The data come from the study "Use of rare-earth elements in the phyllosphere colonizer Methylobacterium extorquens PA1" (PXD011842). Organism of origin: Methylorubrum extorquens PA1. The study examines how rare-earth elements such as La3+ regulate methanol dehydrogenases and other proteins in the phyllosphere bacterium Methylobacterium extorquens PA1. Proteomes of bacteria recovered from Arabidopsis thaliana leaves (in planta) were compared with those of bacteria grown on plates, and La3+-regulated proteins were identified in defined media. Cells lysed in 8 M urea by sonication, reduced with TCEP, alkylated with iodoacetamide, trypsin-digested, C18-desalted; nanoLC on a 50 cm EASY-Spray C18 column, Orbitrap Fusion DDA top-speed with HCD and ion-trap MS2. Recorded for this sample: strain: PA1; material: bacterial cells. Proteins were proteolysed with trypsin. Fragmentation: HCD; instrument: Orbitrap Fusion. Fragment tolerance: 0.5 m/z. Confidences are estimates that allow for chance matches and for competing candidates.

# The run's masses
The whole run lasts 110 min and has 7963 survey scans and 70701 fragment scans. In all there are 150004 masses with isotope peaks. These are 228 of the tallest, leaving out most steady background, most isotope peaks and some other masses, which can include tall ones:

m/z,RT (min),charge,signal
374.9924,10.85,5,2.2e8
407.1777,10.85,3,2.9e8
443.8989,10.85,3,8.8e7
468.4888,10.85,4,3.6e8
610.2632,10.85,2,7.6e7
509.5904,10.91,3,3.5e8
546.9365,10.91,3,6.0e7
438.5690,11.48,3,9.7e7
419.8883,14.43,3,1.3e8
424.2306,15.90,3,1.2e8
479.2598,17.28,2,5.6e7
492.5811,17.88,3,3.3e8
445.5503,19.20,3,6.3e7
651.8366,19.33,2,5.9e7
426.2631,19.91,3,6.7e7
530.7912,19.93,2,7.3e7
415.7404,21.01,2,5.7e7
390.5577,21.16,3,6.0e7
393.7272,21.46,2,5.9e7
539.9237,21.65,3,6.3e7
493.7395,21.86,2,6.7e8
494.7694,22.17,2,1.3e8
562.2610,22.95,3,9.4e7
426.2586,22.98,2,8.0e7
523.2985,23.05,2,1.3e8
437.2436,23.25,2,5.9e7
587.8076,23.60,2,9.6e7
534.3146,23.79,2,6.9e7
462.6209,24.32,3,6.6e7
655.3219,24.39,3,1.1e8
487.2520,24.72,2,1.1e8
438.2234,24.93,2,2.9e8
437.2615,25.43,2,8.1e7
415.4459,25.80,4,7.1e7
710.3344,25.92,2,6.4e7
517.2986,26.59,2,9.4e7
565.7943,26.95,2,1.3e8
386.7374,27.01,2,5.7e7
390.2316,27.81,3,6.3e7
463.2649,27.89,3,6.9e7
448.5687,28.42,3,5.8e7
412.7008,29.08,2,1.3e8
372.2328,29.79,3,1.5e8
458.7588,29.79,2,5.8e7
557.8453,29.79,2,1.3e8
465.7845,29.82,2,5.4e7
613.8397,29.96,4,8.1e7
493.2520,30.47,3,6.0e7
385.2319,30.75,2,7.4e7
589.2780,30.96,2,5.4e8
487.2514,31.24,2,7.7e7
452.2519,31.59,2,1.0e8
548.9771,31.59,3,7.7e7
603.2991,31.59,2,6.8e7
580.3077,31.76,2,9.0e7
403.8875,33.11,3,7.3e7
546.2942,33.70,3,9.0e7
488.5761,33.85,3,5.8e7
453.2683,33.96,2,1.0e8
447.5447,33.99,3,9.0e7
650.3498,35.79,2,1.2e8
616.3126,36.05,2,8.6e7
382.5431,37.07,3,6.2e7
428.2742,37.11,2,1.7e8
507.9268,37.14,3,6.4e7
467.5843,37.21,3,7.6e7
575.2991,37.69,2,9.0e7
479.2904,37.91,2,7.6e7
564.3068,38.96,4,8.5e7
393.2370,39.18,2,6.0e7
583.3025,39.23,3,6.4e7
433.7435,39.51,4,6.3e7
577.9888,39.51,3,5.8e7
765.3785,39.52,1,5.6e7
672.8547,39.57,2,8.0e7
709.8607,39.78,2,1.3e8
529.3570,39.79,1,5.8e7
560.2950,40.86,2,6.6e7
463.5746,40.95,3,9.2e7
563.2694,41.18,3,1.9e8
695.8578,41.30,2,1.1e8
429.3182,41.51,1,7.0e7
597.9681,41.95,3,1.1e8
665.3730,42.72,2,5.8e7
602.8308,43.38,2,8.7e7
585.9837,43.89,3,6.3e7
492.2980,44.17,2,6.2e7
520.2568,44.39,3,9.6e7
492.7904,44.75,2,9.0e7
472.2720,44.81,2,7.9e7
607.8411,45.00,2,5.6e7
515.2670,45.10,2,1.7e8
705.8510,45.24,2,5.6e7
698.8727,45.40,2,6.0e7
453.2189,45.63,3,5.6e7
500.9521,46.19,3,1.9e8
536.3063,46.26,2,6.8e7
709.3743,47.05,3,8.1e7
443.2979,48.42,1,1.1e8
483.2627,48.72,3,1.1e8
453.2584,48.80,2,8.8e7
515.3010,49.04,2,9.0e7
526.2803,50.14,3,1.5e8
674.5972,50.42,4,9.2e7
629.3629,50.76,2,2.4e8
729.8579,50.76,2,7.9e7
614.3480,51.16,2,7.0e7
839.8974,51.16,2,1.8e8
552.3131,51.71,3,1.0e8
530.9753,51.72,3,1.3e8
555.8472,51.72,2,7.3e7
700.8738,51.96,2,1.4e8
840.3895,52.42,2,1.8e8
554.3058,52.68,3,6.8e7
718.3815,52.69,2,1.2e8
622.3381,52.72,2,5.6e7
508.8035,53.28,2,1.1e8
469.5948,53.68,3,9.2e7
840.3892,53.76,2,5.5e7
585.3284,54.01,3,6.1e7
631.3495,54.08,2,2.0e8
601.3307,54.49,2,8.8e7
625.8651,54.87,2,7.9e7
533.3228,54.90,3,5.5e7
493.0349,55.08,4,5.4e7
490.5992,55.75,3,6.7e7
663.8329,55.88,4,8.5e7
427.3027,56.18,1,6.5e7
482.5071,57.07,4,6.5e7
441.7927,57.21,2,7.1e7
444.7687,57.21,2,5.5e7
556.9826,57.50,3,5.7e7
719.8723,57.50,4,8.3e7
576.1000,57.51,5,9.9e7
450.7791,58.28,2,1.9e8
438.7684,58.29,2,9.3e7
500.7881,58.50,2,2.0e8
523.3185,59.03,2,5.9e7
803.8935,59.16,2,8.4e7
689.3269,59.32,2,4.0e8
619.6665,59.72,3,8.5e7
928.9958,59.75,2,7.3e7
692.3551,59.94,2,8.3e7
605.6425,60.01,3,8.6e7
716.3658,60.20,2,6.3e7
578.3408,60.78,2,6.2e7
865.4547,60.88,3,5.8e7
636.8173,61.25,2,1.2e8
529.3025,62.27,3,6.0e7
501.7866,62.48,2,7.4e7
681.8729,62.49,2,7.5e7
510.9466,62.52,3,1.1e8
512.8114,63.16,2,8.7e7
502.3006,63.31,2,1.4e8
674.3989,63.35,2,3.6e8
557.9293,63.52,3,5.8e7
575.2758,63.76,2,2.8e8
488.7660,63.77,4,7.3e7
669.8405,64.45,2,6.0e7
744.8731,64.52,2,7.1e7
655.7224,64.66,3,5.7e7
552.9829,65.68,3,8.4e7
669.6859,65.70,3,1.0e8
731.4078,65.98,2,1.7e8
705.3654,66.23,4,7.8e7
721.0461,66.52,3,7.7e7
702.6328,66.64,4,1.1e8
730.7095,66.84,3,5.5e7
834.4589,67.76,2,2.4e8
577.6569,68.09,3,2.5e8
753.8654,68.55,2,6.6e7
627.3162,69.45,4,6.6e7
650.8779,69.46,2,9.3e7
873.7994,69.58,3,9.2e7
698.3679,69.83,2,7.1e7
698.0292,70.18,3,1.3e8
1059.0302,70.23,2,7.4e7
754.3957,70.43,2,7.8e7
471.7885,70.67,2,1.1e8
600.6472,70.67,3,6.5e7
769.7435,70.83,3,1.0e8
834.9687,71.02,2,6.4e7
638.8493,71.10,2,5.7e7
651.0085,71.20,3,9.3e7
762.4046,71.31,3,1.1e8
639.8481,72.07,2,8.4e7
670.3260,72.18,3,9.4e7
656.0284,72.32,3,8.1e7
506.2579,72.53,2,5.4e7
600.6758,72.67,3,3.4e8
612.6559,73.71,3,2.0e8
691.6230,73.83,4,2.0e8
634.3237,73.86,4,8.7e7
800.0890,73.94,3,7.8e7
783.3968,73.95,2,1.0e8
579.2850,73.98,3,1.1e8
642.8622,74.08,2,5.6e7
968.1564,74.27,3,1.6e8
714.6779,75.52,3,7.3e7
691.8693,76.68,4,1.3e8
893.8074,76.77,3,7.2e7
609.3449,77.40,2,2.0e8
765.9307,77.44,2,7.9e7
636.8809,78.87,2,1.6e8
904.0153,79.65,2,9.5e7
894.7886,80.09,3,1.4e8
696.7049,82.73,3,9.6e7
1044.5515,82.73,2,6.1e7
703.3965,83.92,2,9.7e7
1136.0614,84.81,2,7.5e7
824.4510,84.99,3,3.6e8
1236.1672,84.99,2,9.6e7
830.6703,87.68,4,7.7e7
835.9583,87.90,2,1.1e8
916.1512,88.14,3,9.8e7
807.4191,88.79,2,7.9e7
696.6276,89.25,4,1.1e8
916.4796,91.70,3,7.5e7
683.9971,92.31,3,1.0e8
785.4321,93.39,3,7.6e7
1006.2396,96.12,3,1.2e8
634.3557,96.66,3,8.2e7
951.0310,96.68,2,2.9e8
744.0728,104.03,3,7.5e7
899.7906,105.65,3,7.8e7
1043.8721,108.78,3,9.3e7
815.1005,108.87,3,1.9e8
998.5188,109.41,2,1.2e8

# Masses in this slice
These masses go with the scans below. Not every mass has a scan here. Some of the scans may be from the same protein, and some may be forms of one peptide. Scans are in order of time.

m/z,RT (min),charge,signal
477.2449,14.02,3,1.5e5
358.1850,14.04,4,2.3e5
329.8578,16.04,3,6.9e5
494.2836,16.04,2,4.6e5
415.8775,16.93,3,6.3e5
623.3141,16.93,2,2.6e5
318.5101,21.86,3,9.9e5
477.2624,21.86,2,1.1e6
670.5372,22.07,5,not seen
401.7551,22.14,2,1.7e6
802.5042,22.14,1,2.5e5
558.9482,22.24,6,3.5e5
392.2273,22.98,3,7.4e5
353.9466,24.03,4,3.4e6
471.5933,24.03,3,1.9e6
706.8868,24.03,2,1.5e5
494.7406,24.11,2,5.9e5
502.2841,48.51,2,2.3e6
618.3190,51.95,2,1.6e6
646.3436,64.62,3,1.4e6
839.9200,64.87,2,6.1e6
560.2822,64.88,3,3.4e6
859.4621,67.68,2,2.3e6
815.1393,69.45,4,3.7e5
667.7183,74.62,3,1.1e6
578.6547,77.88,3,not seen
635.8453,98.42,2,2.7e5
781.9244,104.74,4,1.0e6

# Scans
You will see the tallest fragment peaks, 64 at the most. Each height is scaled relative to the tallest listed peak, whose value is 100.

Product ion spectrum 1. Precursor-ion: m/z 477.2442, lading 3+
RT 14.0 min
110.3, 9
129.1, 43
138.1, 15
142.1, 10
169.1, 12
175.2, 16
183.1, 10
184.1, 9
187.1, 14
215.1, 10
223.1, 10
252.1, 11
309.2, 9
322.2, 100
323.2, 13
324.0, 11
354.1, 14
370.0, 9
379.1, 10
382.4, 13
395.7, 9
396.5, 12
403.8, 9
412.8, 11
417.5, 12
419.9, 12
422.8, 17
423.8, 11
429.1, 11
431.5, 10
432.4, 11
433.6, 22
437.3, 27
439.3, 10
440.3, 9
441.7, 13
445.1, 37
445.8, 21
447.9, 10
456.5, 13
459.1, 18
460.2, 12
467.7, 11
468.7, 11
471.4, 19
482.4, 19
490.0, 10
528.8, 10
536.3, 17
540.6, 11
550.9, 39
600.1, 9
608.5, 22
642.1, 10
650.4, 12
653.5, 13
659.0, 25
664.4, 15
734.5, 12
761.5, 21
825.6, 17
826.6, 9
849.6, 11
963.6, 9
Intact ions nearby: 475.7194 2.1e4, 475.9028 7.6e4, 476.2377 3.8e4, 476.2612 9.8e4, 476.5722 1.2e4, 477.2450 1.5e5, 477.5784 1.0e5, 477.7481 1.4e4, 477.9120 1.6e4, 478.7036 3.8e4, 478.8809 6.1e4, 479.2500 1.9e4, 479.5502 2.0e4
Proposed peptides:
1. LTDHNGKQVDFR [99%]
Protein: ATP-dependent Clp protease ATP-binding subunit ClpA (clpA, A0A1S1P5W2, Methylorubrum extorquens)
Interpreted peaks: 175.2 is y1, 322.2 is y2, 437.3 is y3, 536.3 is y4, 664.4 is y5, 963.6 is y8, 482.4 is y8++, 550.9 is y9++, 608.5 is y10++, 659.0 is y11++, 215.1 is b2, 447.9 is b8++, 471.4 is precursor-H2O+++, 110.3 is imm. H

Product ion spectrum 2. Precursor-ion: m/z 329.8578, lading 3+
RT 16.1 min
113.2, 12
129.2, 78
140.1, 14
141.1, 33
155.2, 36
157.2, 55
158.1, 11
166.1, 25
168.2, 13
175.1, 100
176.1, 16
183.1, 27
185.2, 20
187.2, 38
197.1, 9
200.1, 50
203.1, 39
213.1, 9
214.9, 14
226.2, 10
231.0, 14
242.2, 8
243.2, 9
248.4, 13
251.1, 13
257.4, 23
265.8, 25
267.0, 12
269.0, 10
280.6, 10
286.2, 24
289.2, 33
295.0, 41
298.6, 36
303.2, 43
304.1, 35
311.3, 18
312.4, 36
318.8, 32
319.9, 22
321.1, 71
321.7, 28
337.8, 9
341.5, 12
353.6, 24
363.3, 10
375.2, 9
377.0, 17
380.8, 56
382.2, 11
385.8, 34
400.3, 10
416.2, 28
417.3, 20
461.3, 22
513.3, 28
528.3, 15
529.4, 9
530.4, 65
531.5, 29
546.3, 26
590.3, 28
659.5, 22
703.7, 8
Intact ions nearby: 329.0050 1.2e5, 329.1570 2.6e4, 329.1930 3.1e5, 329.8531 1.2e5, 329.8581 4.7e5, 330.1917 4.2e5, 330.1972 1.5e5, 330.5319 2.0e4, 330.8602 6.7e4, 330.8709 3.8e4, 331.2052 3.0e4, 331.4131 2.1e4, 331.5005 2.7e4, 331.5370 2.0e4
Proposed peptides:
1. NLTENLKR [99%]
Protein: ATP-dependent Clp protease ATP-binding subunit ClpA (clpA, A0A1S1P5W2, Methylorubrum extorquens)
Interpreted peaks: 175.1 is y1, 303.2 is y2, 416.2 is y3, 530.4 is y4, 265.8 is y4++, 659.5 is y5, 380.8 is y6++, 200.1 is a2, 531.5 is y4 M+1

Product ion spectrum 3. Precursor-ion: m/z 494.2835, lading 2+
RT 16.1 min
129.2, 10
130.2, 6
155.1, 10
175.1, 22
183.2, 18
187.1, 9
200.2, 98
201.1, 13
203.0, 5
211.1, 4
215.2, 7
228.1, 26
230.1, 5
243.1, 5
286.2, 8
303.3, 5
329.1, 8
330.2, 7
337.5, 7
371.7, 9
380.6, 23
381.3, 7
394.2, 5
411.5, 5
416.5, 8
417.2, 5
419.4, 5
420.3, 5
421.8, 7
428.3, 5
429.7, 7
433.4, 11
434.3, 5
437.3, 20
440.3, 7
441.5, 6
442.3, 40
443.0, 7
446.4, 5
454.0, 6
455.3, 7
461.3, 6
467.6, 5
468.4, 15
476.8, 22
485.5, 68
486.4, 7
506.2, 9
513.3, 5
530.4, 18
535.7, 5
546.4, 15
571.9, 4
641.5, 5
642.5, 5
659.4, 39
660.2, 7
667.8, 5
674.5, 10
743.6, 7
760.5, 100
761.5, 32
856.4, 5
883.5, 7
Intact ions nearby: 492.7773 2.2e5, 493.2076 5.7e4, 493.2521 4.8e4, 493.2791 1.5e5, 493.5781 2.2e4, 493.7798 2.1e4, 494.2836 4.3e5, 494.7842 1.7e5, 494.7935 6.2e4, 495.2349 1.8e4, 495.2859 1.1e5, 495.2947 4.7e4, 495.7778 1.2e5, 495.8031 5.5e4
Same neutral mass as scan 2, in a different charge state and at about the same time. Shared peaks include scan 2's y1, y2, y3, y4, y5 and y6++.
Proposed peptides:
1. NLTENLKR [99%]
Protein: ATP-dependent Clp protease ATP-binding subunit ClpA (clpA, A0A1S1P5W2, Methylorubrum extorquens)
Interpreted peaks: 175.1 is y1, 303.3 is y2, 416.5 is y3, 530.4 is y4, 659.4 is y5, 760.5 is y6, 380.6 is y6++, 437.3 is y7++, 228.1 is b2, 329.1 is b3, 286.2 is y2-NH3, 513.3 is y4-NH3, 641.5 is y5-H2O, 642.5 is y5-NH3, 856.4 is y7-NH3, 211.1 is b2-NH3, 440.3 is b4-H2O, 200.2 is a2, 485.5 is precursor-H2O++, 660.2 is y5 M+1, 761.5 is y6 M+1

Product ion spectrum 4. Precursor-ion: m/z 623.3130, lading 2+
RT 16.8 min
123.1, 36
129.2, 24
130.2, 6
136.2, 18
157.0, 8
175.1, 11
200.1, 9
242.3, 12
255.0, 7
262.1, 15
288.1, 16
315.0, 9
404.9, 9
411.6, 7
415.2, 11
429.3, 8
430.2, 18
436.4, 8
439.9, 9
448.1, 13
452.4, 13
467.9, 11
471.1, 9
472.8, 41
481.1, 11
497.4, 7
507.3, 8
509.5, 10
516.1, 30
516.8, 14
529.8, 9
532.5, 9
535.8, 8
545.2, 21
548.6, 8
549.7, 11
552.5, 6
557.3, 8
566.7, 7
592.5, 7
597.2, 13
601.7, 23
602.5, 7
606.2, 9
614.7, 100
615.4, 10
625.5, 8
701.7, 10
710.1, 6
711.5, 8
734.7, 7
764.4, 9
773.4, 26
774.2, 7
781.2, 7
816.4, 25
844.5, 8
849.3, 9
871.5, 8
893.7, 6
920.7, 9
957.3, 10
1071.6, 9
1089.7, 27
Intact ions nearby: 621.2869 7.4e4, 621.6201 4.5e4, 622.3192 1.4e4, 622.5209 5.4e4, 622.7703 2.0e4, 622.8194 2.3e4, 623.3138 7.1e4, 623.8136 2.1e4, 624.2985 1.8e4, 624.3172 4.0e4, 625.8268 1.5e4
Proposed peptides:
1. RTGDDVEAINR [99%]
Protein: ATP-dependent Clp protease ATP-binding subunit ClpA (clpA, A0A1S1P5W2, Methylorubrum extorquens)
Interpreted peaks: 175.1 is y1, 816.4 is y7, 1089.7 is y10, 430.2 is b4, 545.2 is b5, 773.4 is b7, 844.5 is b8, 1071.6 is b10, 157.0 is y1-H2O, 129.2 is a1, 614.7 is precursor-H2O++, 774.2 is b7 M+1

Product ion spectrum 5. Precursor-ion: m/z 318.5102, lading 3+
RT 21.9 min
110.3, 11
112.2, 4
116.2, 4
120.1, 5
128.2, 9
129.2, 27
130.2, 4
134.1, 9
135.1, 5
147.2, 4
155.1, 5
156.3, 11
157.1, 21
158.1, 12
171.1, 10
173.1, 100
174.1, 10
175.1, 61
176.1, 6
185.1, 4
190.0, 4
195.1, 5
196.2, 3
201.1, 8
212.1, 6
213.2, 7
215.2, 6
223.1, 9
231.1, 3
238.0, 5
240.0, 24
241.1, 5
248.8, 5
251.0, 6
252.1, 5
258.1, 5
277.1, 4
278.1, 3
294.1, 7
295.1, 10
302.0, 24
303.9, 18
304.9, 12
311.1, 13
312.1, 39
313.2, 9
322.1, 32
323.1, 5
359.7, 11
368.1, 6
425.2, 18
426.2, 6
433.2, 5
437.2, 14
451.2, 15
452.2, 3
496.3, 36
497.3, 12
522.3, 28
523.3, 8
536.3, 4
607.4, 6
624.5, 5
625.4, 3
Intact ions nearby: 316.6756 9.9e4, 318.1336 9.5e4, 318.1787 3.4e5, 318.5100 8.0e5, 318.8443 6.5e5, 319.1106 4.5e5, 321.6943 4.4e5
Proposed peptides:
1. SLEQALHR [99%]
Protein: ATP-dependent Clp protease ATP-binding subunit ClpA (clpA, A0A1S1P5W2, Methylorubrum extorquens)
Interpreted peaks: 175.1 is y1, 312.1 is y2, 425.2 is y3, 496.3 is y4, 248.8 is y4++, 201.1 is b2, 322.1 is b6++, 295.1 is y2-NH3, 173.1 is a2, 302.0 is a3, 110.3 is imm. H, 426.2 is y3 M+1, 497.3 is y4 M+1

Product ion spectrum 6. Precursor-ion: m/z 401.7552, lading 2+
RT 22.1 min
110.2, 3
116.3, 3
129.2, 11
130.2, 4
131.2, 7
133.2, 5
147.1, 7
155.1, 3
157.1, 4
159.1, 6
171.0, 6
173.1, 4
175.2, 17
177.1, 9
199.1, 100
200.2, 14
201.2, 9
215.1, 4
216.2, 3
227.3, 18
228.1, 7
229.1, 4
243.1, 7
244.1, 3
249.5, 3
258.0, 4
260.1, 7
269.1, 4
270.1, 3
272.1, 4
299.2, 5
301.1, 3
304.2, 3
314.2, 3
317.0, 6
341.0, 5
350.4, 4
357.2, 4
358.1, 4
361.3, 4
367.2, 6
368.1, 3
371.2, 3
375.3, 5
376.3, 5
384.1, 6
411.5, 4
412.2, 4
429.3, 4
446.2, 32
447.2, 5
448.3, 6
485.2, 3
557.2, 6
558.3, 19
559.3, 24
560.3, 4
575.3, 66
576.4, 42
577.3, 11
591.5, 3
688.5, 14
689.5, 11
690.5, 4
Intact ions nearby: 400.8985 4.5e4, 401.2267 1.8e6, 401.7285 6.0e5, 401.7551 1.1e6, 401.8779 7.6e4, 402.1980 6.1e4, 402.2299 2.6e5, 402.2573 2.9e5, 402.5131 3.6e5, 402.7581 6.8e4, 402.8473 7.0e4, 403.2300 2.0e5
Proposed peptides:
1. LIQSTIK [95%]
Protein: ATP-dependent Clp protease ATP-binding subunit ClpA (clpA, A0A1S1P5W2, Methylorubrum extorquens)
Interpreted peaks: 147.1 is y1, 260.1 is y2, 361.3 is y3, 448.3 is y4, 576.4 is y5, 227.3 is b2, 129.2 is y1-H2O, 243.1 is y2-NH3, 558.3 is y5-H2O, 559.3 is y5-NH3, 199.1 is a2, 560.3 is y5-NH3 M+1, 577.3 is y5 M+1

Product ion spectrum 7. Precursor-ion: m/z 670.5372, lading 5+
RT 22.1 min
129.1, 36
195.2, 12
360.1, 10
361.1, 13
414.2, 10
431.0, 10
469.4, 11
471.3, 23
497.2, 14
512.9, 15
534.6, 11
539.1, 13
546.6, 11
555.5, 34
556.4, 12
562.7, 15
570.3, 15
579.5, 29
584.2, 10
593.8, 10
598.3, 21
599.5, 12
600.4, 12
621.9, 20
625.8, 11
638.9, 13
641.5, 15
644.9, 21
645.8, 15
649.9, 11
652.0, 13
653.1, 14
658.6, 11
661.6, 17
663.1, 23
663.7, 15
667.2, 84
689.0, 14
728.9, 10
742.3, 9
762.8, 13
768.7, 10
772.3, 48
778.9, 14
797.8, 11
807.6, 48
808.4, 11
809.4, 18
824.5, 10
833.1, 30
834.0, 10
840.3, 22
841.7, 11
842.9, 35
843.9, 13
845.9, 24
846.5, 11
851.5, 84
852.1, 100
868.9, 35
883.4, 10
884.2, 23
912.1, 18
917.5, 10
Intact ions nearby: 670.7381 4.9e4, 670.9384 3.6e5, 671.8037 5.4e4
Proposed peptides:
1. RPGASEAKPVRGAEEEAASERPGGEETEARPK [90%]
Protein: ATP-dependent Clp protease ATP-binding subunit ClpA (clpA, A0A1S1P5W2, Methylorubrum extorquens)
Interpreted peaks: 471.3 is y4, 772.3 is y14++, 807.6 is y15++, 842.9 is y16++, 851.5 is y24+++, 469.4 is b5, 598.3 is b6, 768.7 is b15++, 833.1 is b16++, 868.9 is b17++, 129.1 is a1 or y1-H2O, 667.2 is precursor-H2O^5

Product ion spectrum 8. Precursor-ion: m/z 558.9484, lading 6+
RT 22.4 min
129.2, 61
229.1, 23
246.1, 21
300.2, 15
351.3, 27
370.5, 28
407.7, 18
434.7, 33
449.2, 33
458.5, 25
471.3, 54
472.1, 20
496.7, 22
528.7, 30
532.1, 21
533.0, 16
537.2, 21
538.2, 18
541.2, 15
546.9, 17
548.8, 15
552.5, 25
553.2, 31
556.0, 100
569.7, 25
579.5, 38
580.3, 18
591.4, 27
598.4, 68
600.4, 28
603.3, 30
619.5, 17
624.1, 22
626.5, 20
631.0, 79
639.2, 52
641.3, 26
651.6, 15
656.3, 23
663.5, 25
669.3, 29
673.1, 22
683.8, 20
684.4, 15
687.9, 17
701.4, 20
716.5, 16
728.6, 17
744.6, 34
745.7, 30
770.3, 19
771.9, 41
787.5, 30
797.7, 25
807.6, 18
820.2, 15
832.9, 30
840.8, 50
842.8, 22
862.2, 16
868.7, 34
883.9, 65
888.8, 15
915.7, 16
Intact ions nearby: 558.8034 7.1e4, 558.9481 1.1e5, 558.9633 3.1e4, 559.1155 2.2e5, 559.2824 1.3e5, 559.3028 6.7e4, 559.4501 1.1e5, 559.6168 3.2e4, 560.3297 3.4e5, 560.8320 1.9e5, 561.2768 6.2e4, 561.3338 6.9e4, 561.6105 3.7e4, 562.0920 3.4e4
The same neutral mass as scan 7, in a different charge state and at about the same time. Recurring here: that scan's b6, b16++, b17++, y4, y14++, y15++ and y16++.
Proposed peptides:
1. RPGASEAKPVRGAEEEAASERPGGEETEARPK [90%]
Protein: ATP-dependent Clp protease ATP-binding subunit ClpA (clpA, A0A1S1P5W2, Methylorubrum extorquens)
Interpreted peaks: 471.3 is y4, 600.4 is y5, 701.4 is y6, 351.3 is y6++, 771.9 is y14++, 807.6 is y15++, 842.8 is y16++, 598.4 is b6, 669.3 is b7, 832.9 is b16++, 868.7 is b17++, 579.5 is b17+++, 840.8 is b25+++, 684.4 is y6-NH3, 129.2 is a1 or y1-H2O, 472.1 is y4 M+1

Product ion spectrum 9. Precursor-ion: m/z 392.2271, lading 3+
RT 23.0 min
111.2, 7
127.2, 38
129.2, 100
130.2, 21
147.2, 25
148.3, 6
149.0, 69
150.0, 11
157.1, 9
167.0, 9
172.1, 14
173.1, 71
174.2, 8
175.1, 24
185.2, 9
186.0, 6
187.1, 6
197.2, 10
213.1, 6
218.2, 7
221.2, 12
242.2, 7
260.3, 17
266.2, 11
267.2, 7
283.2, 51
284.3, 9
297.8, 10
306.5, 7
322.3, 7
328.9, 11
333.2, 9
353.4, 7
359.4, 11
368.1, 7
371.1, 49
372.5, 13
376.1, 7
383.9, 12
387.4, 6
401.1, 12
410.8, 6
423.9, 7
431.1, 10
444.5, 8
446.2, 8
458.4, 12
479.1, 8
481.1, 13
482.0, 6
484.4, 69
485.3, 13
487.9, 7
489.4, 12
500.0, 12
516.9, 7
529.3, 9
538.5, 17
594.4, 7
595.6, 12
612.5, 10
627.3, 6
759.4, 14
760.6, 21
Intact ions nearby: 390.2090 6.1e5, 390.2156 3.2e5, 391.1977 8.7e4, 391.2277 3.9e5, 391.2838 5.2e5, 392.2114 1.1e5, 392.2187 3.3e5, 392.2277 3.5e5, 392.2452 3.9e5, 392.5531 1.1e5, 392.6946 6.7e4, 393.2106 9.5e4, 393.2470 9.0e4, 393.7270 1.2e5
Proposed peptides:
1. TVSKDDAVVLK [99%]
Protein: ATP-dependent Clp protease ATP-binding subunit ClpA (clpA, A0A1S1P5W2, Methylorubrum extorquens)
Interpreted peaks: 147.2 is y1, 260.3 is y2, 759.4 is y7, 444.5 is y8++, 487.9 is y9++, 266.2 is b5++, 129.2 is y1-H2O, 242.2 is y2-H2O, 173.1 is a2, 359.4 is y3 or b7++, 458.4 is y4 or b9++

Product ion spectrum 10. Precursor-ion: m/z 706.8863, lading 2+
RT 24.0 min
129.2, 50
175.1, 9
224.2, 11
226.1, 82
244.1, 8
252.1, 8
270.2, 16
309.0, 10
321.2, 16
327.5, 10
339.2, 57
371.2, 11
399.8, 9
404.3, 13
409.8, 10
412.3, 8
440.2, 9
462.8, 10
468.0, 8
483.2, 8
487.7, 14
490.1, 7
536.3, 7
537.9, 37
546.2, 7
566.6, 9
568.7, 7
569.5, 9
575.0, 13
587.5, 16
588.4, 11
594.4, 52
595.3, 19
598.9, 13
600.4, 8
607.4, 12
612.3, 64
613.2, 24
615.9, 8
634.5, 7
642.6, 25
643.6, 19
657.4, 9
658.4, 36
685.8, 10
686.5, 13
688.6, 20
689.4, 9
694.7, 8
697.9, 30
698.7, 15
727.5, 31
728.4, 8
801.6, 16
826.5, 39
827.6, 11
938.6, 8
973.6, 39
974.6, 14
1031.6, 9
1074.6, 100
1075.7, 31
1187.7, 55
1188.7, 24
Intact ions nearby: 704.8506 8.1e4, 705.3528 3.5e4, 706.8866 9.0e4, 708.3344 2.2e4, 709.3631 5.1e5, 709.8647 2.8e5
Proposed peptides:
1. PKITFVDHAGTAR [99%]
Protein: Ferredoxin (BK022_17250, A0A1S1P332, Methylorubrum extorquens)
Interpreted peaks: 175.1 is y1, 404.3 is y4, 612.3 is y6, 727.5 is y7, 826.5 is y8, 973.6 is y9, 1074.6 is y10, 537.9 is y10++, 1187.7 is y11, 594.4 is y11++, 658.4 is y12++, 226.1 is b2, 339.2 is b3, 440.2 is b4, 587.5 is b5, 686.5 is b6, 801.6 is b7, 938.6 is b8, 321.2 is b3-H2O, 569.5 is b5-H2O, 412.3 is a4, 697.9 is precursor-H2O++, 613.2 is y6 M+1, 728.4 is y7 M+1, 827.6 is y8 M+1, 974.6 is y9 M+1, 1075.7 is y10 M+1, 1188.7 is y11 M+1

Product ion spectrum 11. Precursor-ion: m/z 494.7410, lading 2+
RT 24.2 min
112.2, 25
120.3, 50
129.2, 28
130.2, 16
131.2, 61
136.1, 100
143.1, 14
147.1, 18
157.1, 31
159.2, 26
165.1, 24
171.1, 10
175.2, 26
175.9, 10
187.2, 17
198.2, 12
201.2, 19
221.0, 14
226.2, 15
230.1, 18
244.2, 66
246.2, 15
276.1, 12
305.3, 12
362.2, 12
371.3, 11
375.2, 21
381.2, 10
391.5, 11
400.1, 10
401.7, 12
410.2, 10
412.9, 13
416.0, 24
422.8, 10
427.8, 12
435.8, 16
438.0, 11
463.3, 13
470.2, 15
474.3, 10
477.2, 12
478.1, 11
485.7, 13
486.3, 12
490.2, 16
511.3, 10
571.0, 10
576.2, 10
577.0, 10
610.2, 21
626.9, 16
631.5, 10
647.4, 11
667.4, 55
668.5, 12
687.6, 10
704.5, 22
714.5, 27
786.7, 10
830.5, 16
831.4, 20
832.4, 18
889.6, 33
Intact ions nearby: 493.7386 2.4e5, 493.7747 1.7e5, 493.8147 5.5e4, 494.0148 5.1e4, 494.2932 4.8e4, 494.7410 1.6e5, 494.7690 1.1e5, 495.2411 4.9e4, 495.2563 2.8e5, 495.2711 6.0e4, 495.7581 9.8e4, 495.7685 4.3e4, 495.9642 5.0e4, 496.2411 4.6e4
Proposed peptides:
1. SAYGFTQSK [98%]
Protein: ATP-dependent Clp protease ATP-binding subunit ClpA (clpA, A0A1S1P5W2, Methylorubrum extorquens)
Interpreted peaks: 147.1 is y1, 362.2 is y3, 463.3 is y4, 610.2 is y5, 667.4 is y6, 830.5 is y7, 159.2 is b2, 131.2 is a2, 485.7 is precursor-H2O++, 120.3 is imm. F, 136.1 is imm. Y, 668.5 is y6 M+1

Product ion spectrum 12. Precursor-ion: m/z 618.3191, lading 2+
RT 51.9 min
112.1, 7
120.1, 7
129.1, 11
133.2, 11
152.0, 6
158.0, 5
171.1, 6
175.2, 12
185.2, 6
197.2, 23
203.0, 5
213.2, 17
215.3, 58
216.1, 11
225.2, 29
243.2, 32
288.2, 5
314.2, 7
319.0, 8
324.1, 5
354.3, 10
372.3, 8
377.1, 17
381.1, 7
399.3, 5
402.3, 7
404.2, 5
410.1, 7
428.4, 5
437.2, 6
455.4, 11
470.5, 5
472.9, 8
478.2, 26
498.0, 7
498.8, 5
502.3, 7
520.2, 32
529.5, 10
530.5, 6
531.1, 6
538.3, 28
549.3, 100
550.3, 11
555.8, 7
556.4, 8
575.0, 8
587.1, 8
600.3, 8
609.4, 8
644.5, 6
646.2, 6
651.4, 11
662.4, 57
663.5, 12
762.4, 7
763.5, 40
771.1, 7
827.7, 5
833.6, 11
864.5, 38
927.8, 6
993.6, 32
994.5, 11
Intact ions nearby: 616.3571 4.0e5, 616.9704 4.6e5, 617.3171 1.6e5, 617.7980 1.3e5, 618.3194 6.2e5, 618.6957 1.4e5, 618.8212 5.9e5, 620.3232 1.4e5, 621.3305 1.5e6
Proposed peptides:
1. EIETTIATMAR [99%]
Protein: ATP-dependent Clp protease ATP-binding subunit ClpA (clpA, A0A1S1P5W2, Methylorubrum extorquens)
Interpreted peaks: 175.2 is y1, 377.1 is y3, 478.2 is y4, 549.3 is y5, 662.4 is y6, 763.5 is y7, 864.5 is y8, 993.6 is y9, 243.2 is b2, 372.3 is b3, 225.2 is b2-H2O, 354.3 is b3-H2O, 455.4 is b4-H2O, 556.4 is b5-H2O, 215.3 is a2, 609.4 is precursor-H2O++, 550.3 is y5 M+1, 663.5 is y6 M+1, 994.5 is y9 M+1

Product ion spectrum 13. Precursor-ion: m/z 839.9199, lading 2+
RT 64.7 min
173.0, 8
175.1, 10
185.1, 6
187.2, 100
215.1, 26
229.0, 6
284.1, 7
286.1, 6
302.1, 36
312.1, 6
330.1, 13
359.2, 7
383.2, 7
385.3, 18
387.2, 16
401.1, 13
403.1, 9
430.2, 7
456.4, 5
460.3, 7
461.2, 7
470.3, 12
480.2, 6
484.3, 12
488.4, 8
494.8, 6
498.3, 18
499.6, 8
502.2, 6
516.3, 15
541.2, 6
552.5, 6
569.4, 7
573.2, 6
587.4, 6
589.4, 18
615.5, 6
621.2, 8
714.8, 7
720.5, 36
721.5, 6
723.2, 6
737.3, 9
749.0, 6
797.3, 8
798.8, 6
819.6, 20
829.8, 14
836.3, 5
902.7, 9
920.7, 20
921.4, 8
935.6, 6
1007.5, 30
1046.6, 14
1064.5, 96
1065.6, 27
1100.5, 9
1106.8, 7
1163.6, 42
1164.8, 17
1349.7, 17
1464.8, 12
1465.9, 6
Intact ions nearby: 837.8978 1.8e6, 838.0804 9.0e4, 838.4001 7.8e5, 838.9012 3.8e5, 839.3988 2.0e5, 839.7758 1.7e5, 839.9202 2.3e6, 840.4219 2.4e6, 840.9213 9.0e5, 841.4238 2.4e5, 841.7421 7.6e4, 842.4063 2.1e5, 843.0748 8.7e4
Proposed peptides:
1. TIDGEVGSTVMETAIR [99%]
Protein: Ferredoxin (BK022_17250, A0A1S1P332, Methylorubrum extorquens)
Interpreted peaks: 175.1 is y1, 460.3 is y4, 589.4 is y5, 720.5 is y6, 819.6 is y7, 920.7 is y8, 1007.5 is y9, 1064.5 is y10, 1163.6 is y11, 1349.7 is y13, 1464.8 is y14, 215.1 is b2, 330.1 is b3, 387.2 is b4, 516.3 is b5, 615.5 is b6, 1046.6 is y10-H2O, 312.1 is b3-H2O, 498.3 is b5-H2O, 187.2 is a2, 302.1 is a3, 488.4 is a5, 587.4 is a6, 721.5 is y6 M+1, 1065.6 is y10 M+1, 1465.9 is y14 M+1

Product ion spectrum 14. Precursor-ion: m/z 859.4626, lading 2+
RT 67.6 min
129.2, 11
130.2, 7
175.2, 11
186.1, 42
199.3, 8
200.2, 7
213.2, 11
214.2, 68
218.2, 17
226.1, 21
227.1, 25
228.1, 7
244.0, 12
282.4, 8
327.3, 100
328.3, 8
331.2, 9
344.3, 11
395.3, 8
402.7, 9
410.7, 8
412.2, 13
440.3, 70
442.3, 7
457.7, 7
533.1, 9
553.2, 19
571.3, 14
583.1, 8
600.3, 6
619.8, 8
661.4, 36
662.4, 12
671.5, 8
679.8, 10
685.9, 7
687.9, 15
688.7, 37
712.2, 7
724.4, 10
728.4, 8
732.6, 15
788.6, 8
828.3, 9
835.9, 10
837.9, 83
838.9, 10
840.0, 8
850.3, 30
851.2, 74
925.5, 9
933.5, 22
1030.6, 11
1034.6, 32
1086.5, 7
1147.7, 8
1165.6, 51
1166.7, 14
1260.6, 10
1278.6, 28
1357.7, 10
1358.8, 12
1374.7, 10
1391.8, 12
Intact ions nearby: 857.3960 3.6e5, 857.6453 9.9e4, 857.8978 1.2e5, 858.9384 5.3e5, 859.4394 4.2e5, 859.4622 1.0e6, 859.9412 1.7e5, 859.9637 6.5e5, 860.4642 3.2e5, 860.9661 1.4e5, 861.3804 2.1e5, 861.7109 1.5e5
Proposed peptides:
1. NVIIIMTSNAGASDLAK [99%]
Protein: ATP-dependent Clp protease ATP-binding subunit ClpA (clpA, A0A1S1P5W2, Methylorubrum extorquens)
Interpreted peaks: 218.2 is y2, 331.2 is y3, 533.1 is y5, 661.4 is y7, 732.6 is y8, 933.5 is y10, 1034.6 is y11, 1165.6 is y12, 1278.6 is y13, 1391.8 is y14, 214.2 is b2, 327.3 is b3, 440.3 is b4, 553.2 is b5, 129.2 is y1-H2O, 1260.6 is y13-H2O, 1374.7 is y14-NH3, 186.1 is a2, 412.2 is a4, 1086.5 is a11, 850.3 is precursor-H2O++, 662.4 is y7 M+1, 1166.7 is y12 M+1

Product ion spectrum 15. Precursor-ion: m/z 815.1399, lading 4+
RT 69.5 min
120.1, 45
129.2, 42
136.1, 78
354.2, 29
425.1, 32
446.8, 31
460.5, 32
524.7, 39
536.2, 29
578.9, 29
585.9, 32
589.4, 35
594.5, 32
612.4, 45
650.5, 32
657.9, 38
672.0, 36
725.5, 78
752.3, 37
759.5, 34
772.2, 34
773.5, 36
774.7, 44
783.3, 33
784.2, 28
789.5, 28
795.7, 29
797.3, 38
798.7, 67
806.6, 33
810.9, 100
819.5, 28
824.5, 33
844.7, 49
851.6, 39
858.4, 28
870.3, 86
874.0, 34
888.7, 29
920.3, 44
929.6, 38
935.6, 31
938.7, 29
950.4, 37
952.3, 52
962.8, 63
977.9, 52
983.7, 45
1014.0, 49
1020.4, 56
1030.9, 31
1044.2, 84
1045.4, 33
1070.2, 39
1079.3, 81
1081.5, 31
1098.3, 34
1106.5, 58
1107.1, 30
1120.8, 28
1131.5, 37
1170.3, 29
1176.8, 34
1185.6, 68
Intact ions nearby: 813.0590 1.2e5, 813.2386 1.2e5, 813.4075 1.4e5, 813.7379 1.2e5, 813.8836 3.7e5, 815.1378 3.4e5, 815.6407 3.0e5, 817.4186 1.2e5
Proposed peptides:
1. ESHAAYFLQEQDMTRYDAVNYISHGIAK [99%]
Protein: ATP-dependent Clp protease ATP-binding subunit ClpA (clpA, A0A1S1P5W2, Methylorubrum extorquens)
Interpreted peaks: 612.4 is y6, 725.5 is y7, 888.7 is y8, 920.3 is y16++, 977.9 is y17++, 1106.5 is y19++, 1170.3 is y20++, 354.2 is b3, 425.1 is b4, 657.9 is b16+++, 1079.3 is b18++, 1185.6 is b20++, 810.9 is precursor-H2O++++, 120.1 is imm. F, 136.1 is imm. Y

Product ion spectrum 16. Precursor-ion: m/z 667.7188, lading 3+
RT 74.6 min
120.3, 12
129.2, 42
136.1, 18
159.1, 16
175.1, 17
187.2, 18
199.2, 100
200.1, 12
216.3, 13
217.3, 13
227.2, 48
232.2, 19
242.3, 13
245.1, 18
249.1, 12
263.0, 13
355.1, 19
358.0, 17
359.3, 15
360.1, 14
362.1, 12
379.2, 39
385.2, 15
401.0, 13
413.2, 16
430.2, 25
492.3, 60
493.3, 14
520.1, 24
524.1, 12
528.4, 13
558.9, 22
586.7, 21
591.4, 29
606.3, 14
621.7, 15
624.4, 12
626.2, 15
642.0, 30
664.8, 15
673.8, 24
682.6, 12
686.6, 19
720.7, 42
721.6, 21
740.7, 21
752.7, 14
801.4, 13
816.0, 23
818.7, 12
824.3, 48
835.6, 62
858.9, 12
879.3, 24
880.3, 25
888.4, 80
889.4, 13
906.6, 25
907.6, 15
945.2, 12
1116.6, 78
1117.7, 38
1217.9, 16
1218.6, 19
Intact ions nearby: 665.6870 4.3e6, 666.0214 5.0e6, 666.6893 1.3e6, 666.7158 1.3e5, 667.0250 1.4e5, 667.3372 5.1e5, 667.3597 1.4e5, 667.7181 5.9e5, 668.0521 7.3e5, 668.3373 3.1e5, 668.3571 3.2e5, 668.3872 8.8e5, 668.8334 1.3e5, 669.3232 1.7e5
Proposed peptides:
1. LIQSTIKTPLADEVLFGR [99%]
Protein: ATP-dependent Clp protease ATP-binding subunit ClpA (clpA, A0A1S1P5W2, Methylorubrum extorquens)
Interpreted peaks: 175.1 is y1, 232.2 is y2, 379.2 is y3, 492.3 is y4, 591.4 is y5, 720.7 is y6, 835.6 is y7, 906.6 is y8, 1116.6 is y10, 558.9 is y10++, 673.8 is y12++, 824.3 is y15++, 888.4 is y16++, 227.2 is b2, 355.1 is b3, 199.2 is a2, 120.3 is imm. F, 493.3 is y4 M+1, 721.6 is y6 M+1, 907.6 is y8 M+1, 1117.7 is y10 M+1

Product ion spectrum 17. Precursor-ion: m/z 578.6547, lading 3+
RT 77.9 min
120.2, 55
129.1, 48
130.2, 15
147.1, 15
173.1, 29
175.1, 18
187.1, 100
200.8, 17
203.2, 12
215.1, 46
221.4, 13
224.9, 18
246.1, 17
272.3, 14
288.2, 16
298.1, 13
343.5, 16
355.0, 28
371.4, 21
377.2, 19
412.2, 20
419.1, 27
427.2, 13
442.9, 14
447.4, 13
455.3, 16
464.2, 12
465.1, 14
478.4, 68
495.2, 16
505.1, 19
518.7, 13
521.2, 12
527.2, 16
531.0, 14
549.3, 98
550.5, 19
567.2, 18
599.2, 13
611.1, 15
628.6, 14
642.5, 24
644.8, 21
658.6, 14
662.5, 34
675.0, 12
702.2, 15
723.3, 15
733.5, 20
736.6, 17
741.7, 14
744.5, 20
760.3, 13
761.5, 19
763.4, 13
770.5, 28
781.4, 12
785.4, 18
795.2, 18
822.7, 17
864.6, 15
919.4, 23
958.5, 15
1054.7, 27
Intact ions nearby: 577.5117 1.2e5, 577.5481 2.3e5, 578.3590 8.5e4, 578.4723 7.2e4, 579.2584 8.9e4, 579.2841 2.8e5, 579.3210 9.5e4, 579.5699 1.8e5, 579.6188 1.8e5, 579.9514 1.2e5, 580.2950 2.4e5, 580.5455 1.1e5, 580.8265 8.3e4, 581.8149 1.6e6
Compared with scan 12, the neutral mass is about 498.32 Da heavier. Shared peaks include scan 12's y1, y3, y4, y5, y6, y7 and y8.
Proposed peptides:
1. TIGVKEIETTIATMAR [99%]
Protein: ATP-dependent Clp protease ATP-binding subunit ClpA (clpA, A0A1S1P5W2, Methylorubrum extorquens)
Interpreted peaks: 175.1 is y1, 246.1 is y2, 377.2 is y3, 478.4 is y4, 549.3 is y5, 662.5 is y6, 763.4 is y7, 864.6 is y8, 760.3 is y14++, 215.1 is b2, 272.3 is b3, 187.1 is a2, 371.4 is b4 or b7++, 550.5 is y5 M+1

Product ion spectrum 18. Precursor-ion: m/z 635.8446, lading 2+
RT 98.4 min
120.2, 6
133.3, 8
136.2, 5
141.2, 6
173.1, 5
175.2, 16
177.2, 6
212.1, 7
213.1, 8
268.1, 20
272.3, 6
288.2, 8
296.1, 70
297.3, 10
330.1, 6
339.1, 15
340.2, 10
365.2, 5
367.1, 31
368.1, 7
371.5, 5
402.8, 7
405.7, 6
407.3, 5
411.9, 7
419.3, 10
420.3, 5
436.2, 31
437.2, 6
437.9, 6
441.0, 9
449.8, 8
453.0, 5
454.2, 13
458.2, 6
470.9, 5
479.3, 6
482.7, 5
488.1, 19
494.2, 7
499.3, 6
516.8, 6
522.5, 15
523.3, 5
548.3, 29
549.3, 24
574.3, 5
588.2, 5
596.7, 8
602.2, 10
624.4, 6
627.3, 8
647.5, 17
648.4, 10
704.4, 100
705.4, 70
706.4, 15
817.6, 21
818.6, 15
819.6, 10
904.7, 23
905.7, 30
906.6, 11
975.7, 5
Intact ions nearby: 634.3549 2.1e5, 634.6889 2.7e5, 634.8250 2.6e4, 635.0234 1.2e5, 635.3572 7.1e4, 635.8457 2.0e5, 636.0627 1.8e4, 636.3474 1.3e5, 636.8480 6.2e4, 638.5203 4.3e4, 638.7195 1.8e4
Proposed peptides:
1. [Gln->pyro-Glu]-QLAASLGVEMLR [99%]
Protein: ATP-dependent Clp protease ATP-binding subunit ClpA (clpA, A0A1S1P5W2, Methylorubrum extorquens)
Interpreted peaks: 175.2 is y1, 288.2 is y2, 419.3 is y3, 548.3 is y4, 647.5 is y5, 704.4 is y6, 817.6 is y7, 904.7 is y8, 453.0 is y8++, 975.7 is y9, 296.1 is b3, 367.1 is b4, 454.2 is b5, 624.4 is b7, 436.2 is b5-H2O, 268.1 is a3, 339.1 is a4, 368.1 is b4 M+1

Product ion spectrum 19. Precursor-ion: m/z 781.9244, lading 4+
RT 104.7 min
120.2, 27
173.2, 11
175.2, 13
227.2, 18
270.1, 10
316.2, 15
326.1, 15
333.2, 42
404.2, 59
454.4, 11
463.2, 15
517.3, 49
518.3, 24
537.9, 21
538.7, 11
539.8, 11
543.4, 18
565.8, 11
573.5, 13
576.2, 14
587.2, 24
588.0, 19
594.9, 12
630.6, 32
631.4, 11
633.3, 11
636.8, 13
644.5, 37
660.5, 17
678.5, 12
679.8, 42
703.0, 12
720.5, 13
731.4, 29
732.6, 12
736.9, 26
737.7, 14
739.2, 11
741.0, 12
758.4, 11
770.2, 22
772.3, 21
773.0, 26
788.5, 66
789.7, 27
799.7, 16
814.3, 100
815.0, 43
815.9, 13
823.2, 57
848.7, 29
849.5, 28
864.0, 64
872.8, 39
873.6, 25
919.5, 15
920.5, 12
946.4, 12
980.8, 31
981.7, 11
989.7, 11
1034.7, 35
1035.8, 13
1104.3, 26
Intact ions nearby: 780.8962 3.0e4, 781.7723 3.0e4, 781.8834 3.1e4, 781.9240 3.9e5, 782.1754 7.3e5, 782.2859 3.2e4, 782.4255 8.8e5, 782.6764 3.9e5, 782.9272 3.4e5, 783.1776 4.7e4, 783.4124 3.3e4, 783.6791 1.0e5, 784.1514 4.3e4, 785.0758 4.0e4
Proposed peptides:
1. KIIQHEVPEVLADATVFSLDMGTLLAGTR [99%]
Protein: ATP-dependent Clp protease ATP-binding subunit ClpA (clpA, A0A1S1P5W2, Methylorubrum extorquens)
Interpreted peaks: 175.2 is y1, 333.2 is y3, 404.2 is y4, 517.3 is y5, 630.6 is y6, 731.4 is y7, 788.5 is y8, 919.5 is y9, 1034.7 is y10, 741.0 is y14++, 848.7 is b7, 537.9 is b9++, 679.8 is b12++, 823.2 is b15++, 872.8 is b16++, 989.7 is b18++, 120.2 is imm. F, 732.6 is y7 M+1, 789.7 is y8 M+1, 1035.8 is y10 M+1

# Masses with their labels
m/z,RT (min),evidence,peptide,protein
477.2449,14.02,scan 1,LTDHNGKQVDFR,clpA
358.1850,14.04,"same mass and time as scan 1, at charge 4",LTDHNGKQVDFR,clpA
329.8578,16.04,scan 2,NLTENLKR,clpA
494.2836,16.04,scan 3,NLTENLKR,clpA
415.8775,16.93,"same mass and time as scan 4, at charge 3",RTGDDVEAINR,clpA
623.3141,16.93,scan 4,RTGDDVEAINR,clpA
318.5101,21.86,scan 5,SLEQALHR,clpA
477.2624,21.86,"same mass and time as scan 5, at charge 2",SLEQALHR,clpA
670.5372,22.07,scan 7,RPGASEAKPVRGAEEEAASERPGGEETEARPK,clpA
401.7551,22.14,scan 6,LIQSTIK,clpA
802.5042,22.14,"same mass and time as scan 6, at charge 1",LIQSTIK,clpA
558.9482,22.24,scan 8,RPGASEAKPVRGAEEEAASERPGGEETEARPK,clpA
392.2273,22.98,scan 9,TVSKDDAVVLK,clpA
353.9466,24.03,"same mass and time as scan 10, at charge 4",PKITFVDHAGTAR,Ferredoxin (A0A1S1P332)
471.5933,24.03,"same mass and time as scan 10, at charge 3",PKITFVDHAGTAR,Ferredoxin (A0A1S1P332)
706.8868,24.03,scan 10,PKITFVDHAGTAR,Ferredoxin (A0A1S1P332)
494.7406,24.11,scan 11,SAYGFTQSK,clpA
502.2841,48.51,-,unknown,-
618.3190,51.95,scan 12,EIETTIATMAR,clpA
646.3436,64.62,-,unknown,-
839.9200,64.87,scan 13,TIDGEVGSTVMETAIR,Ferredoxin (A0A1S1P332)
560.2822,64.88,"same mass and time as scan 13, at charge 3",TIDGEVGSTVMETAIR,Ferredoxin (A0A1S1P332)
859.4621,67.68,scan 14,NVIIIMTSNAGASDLAK,clpA
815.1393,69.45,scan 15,ESHAAYFLQEQDMTRYDAVNYISHGIAK,clpA
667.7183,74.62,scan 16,LIQSTIKTPLADEVLFGR,clpA
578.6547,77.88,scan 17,TIGVKEIETTIATMAR,clpA
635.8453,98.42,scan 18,[Gln->pyro-Glu]-QLAASLGVEMLR,clpA
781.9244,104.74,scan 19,KIIQHEVPEVLADATVFSLDMGTLLAGTR,clpA

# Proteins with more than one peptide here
- Scans 1, 2, 3, 4, 5, 6, 7, 8, 9, 11, 12, 14, 15, 16, 17, 18 and 19: 15 peptides of ATP-dependent Clp protease ATP-binding subunit ClpA (clpA, A0A1S1P5W2, Methylorubrum extorquens). These scans cover residues 7-14, 118-177, 244-272, 434-449, 454-472, 521-532, 600-648 and 721-738 of its 827 residues.
- Scans 10 and 13: 2 peptides of Ferredoxin (BK022_17250, A0A1S1P332, Methylorubrum extorquens). These scans cover residues 2-30 of its 106 residues.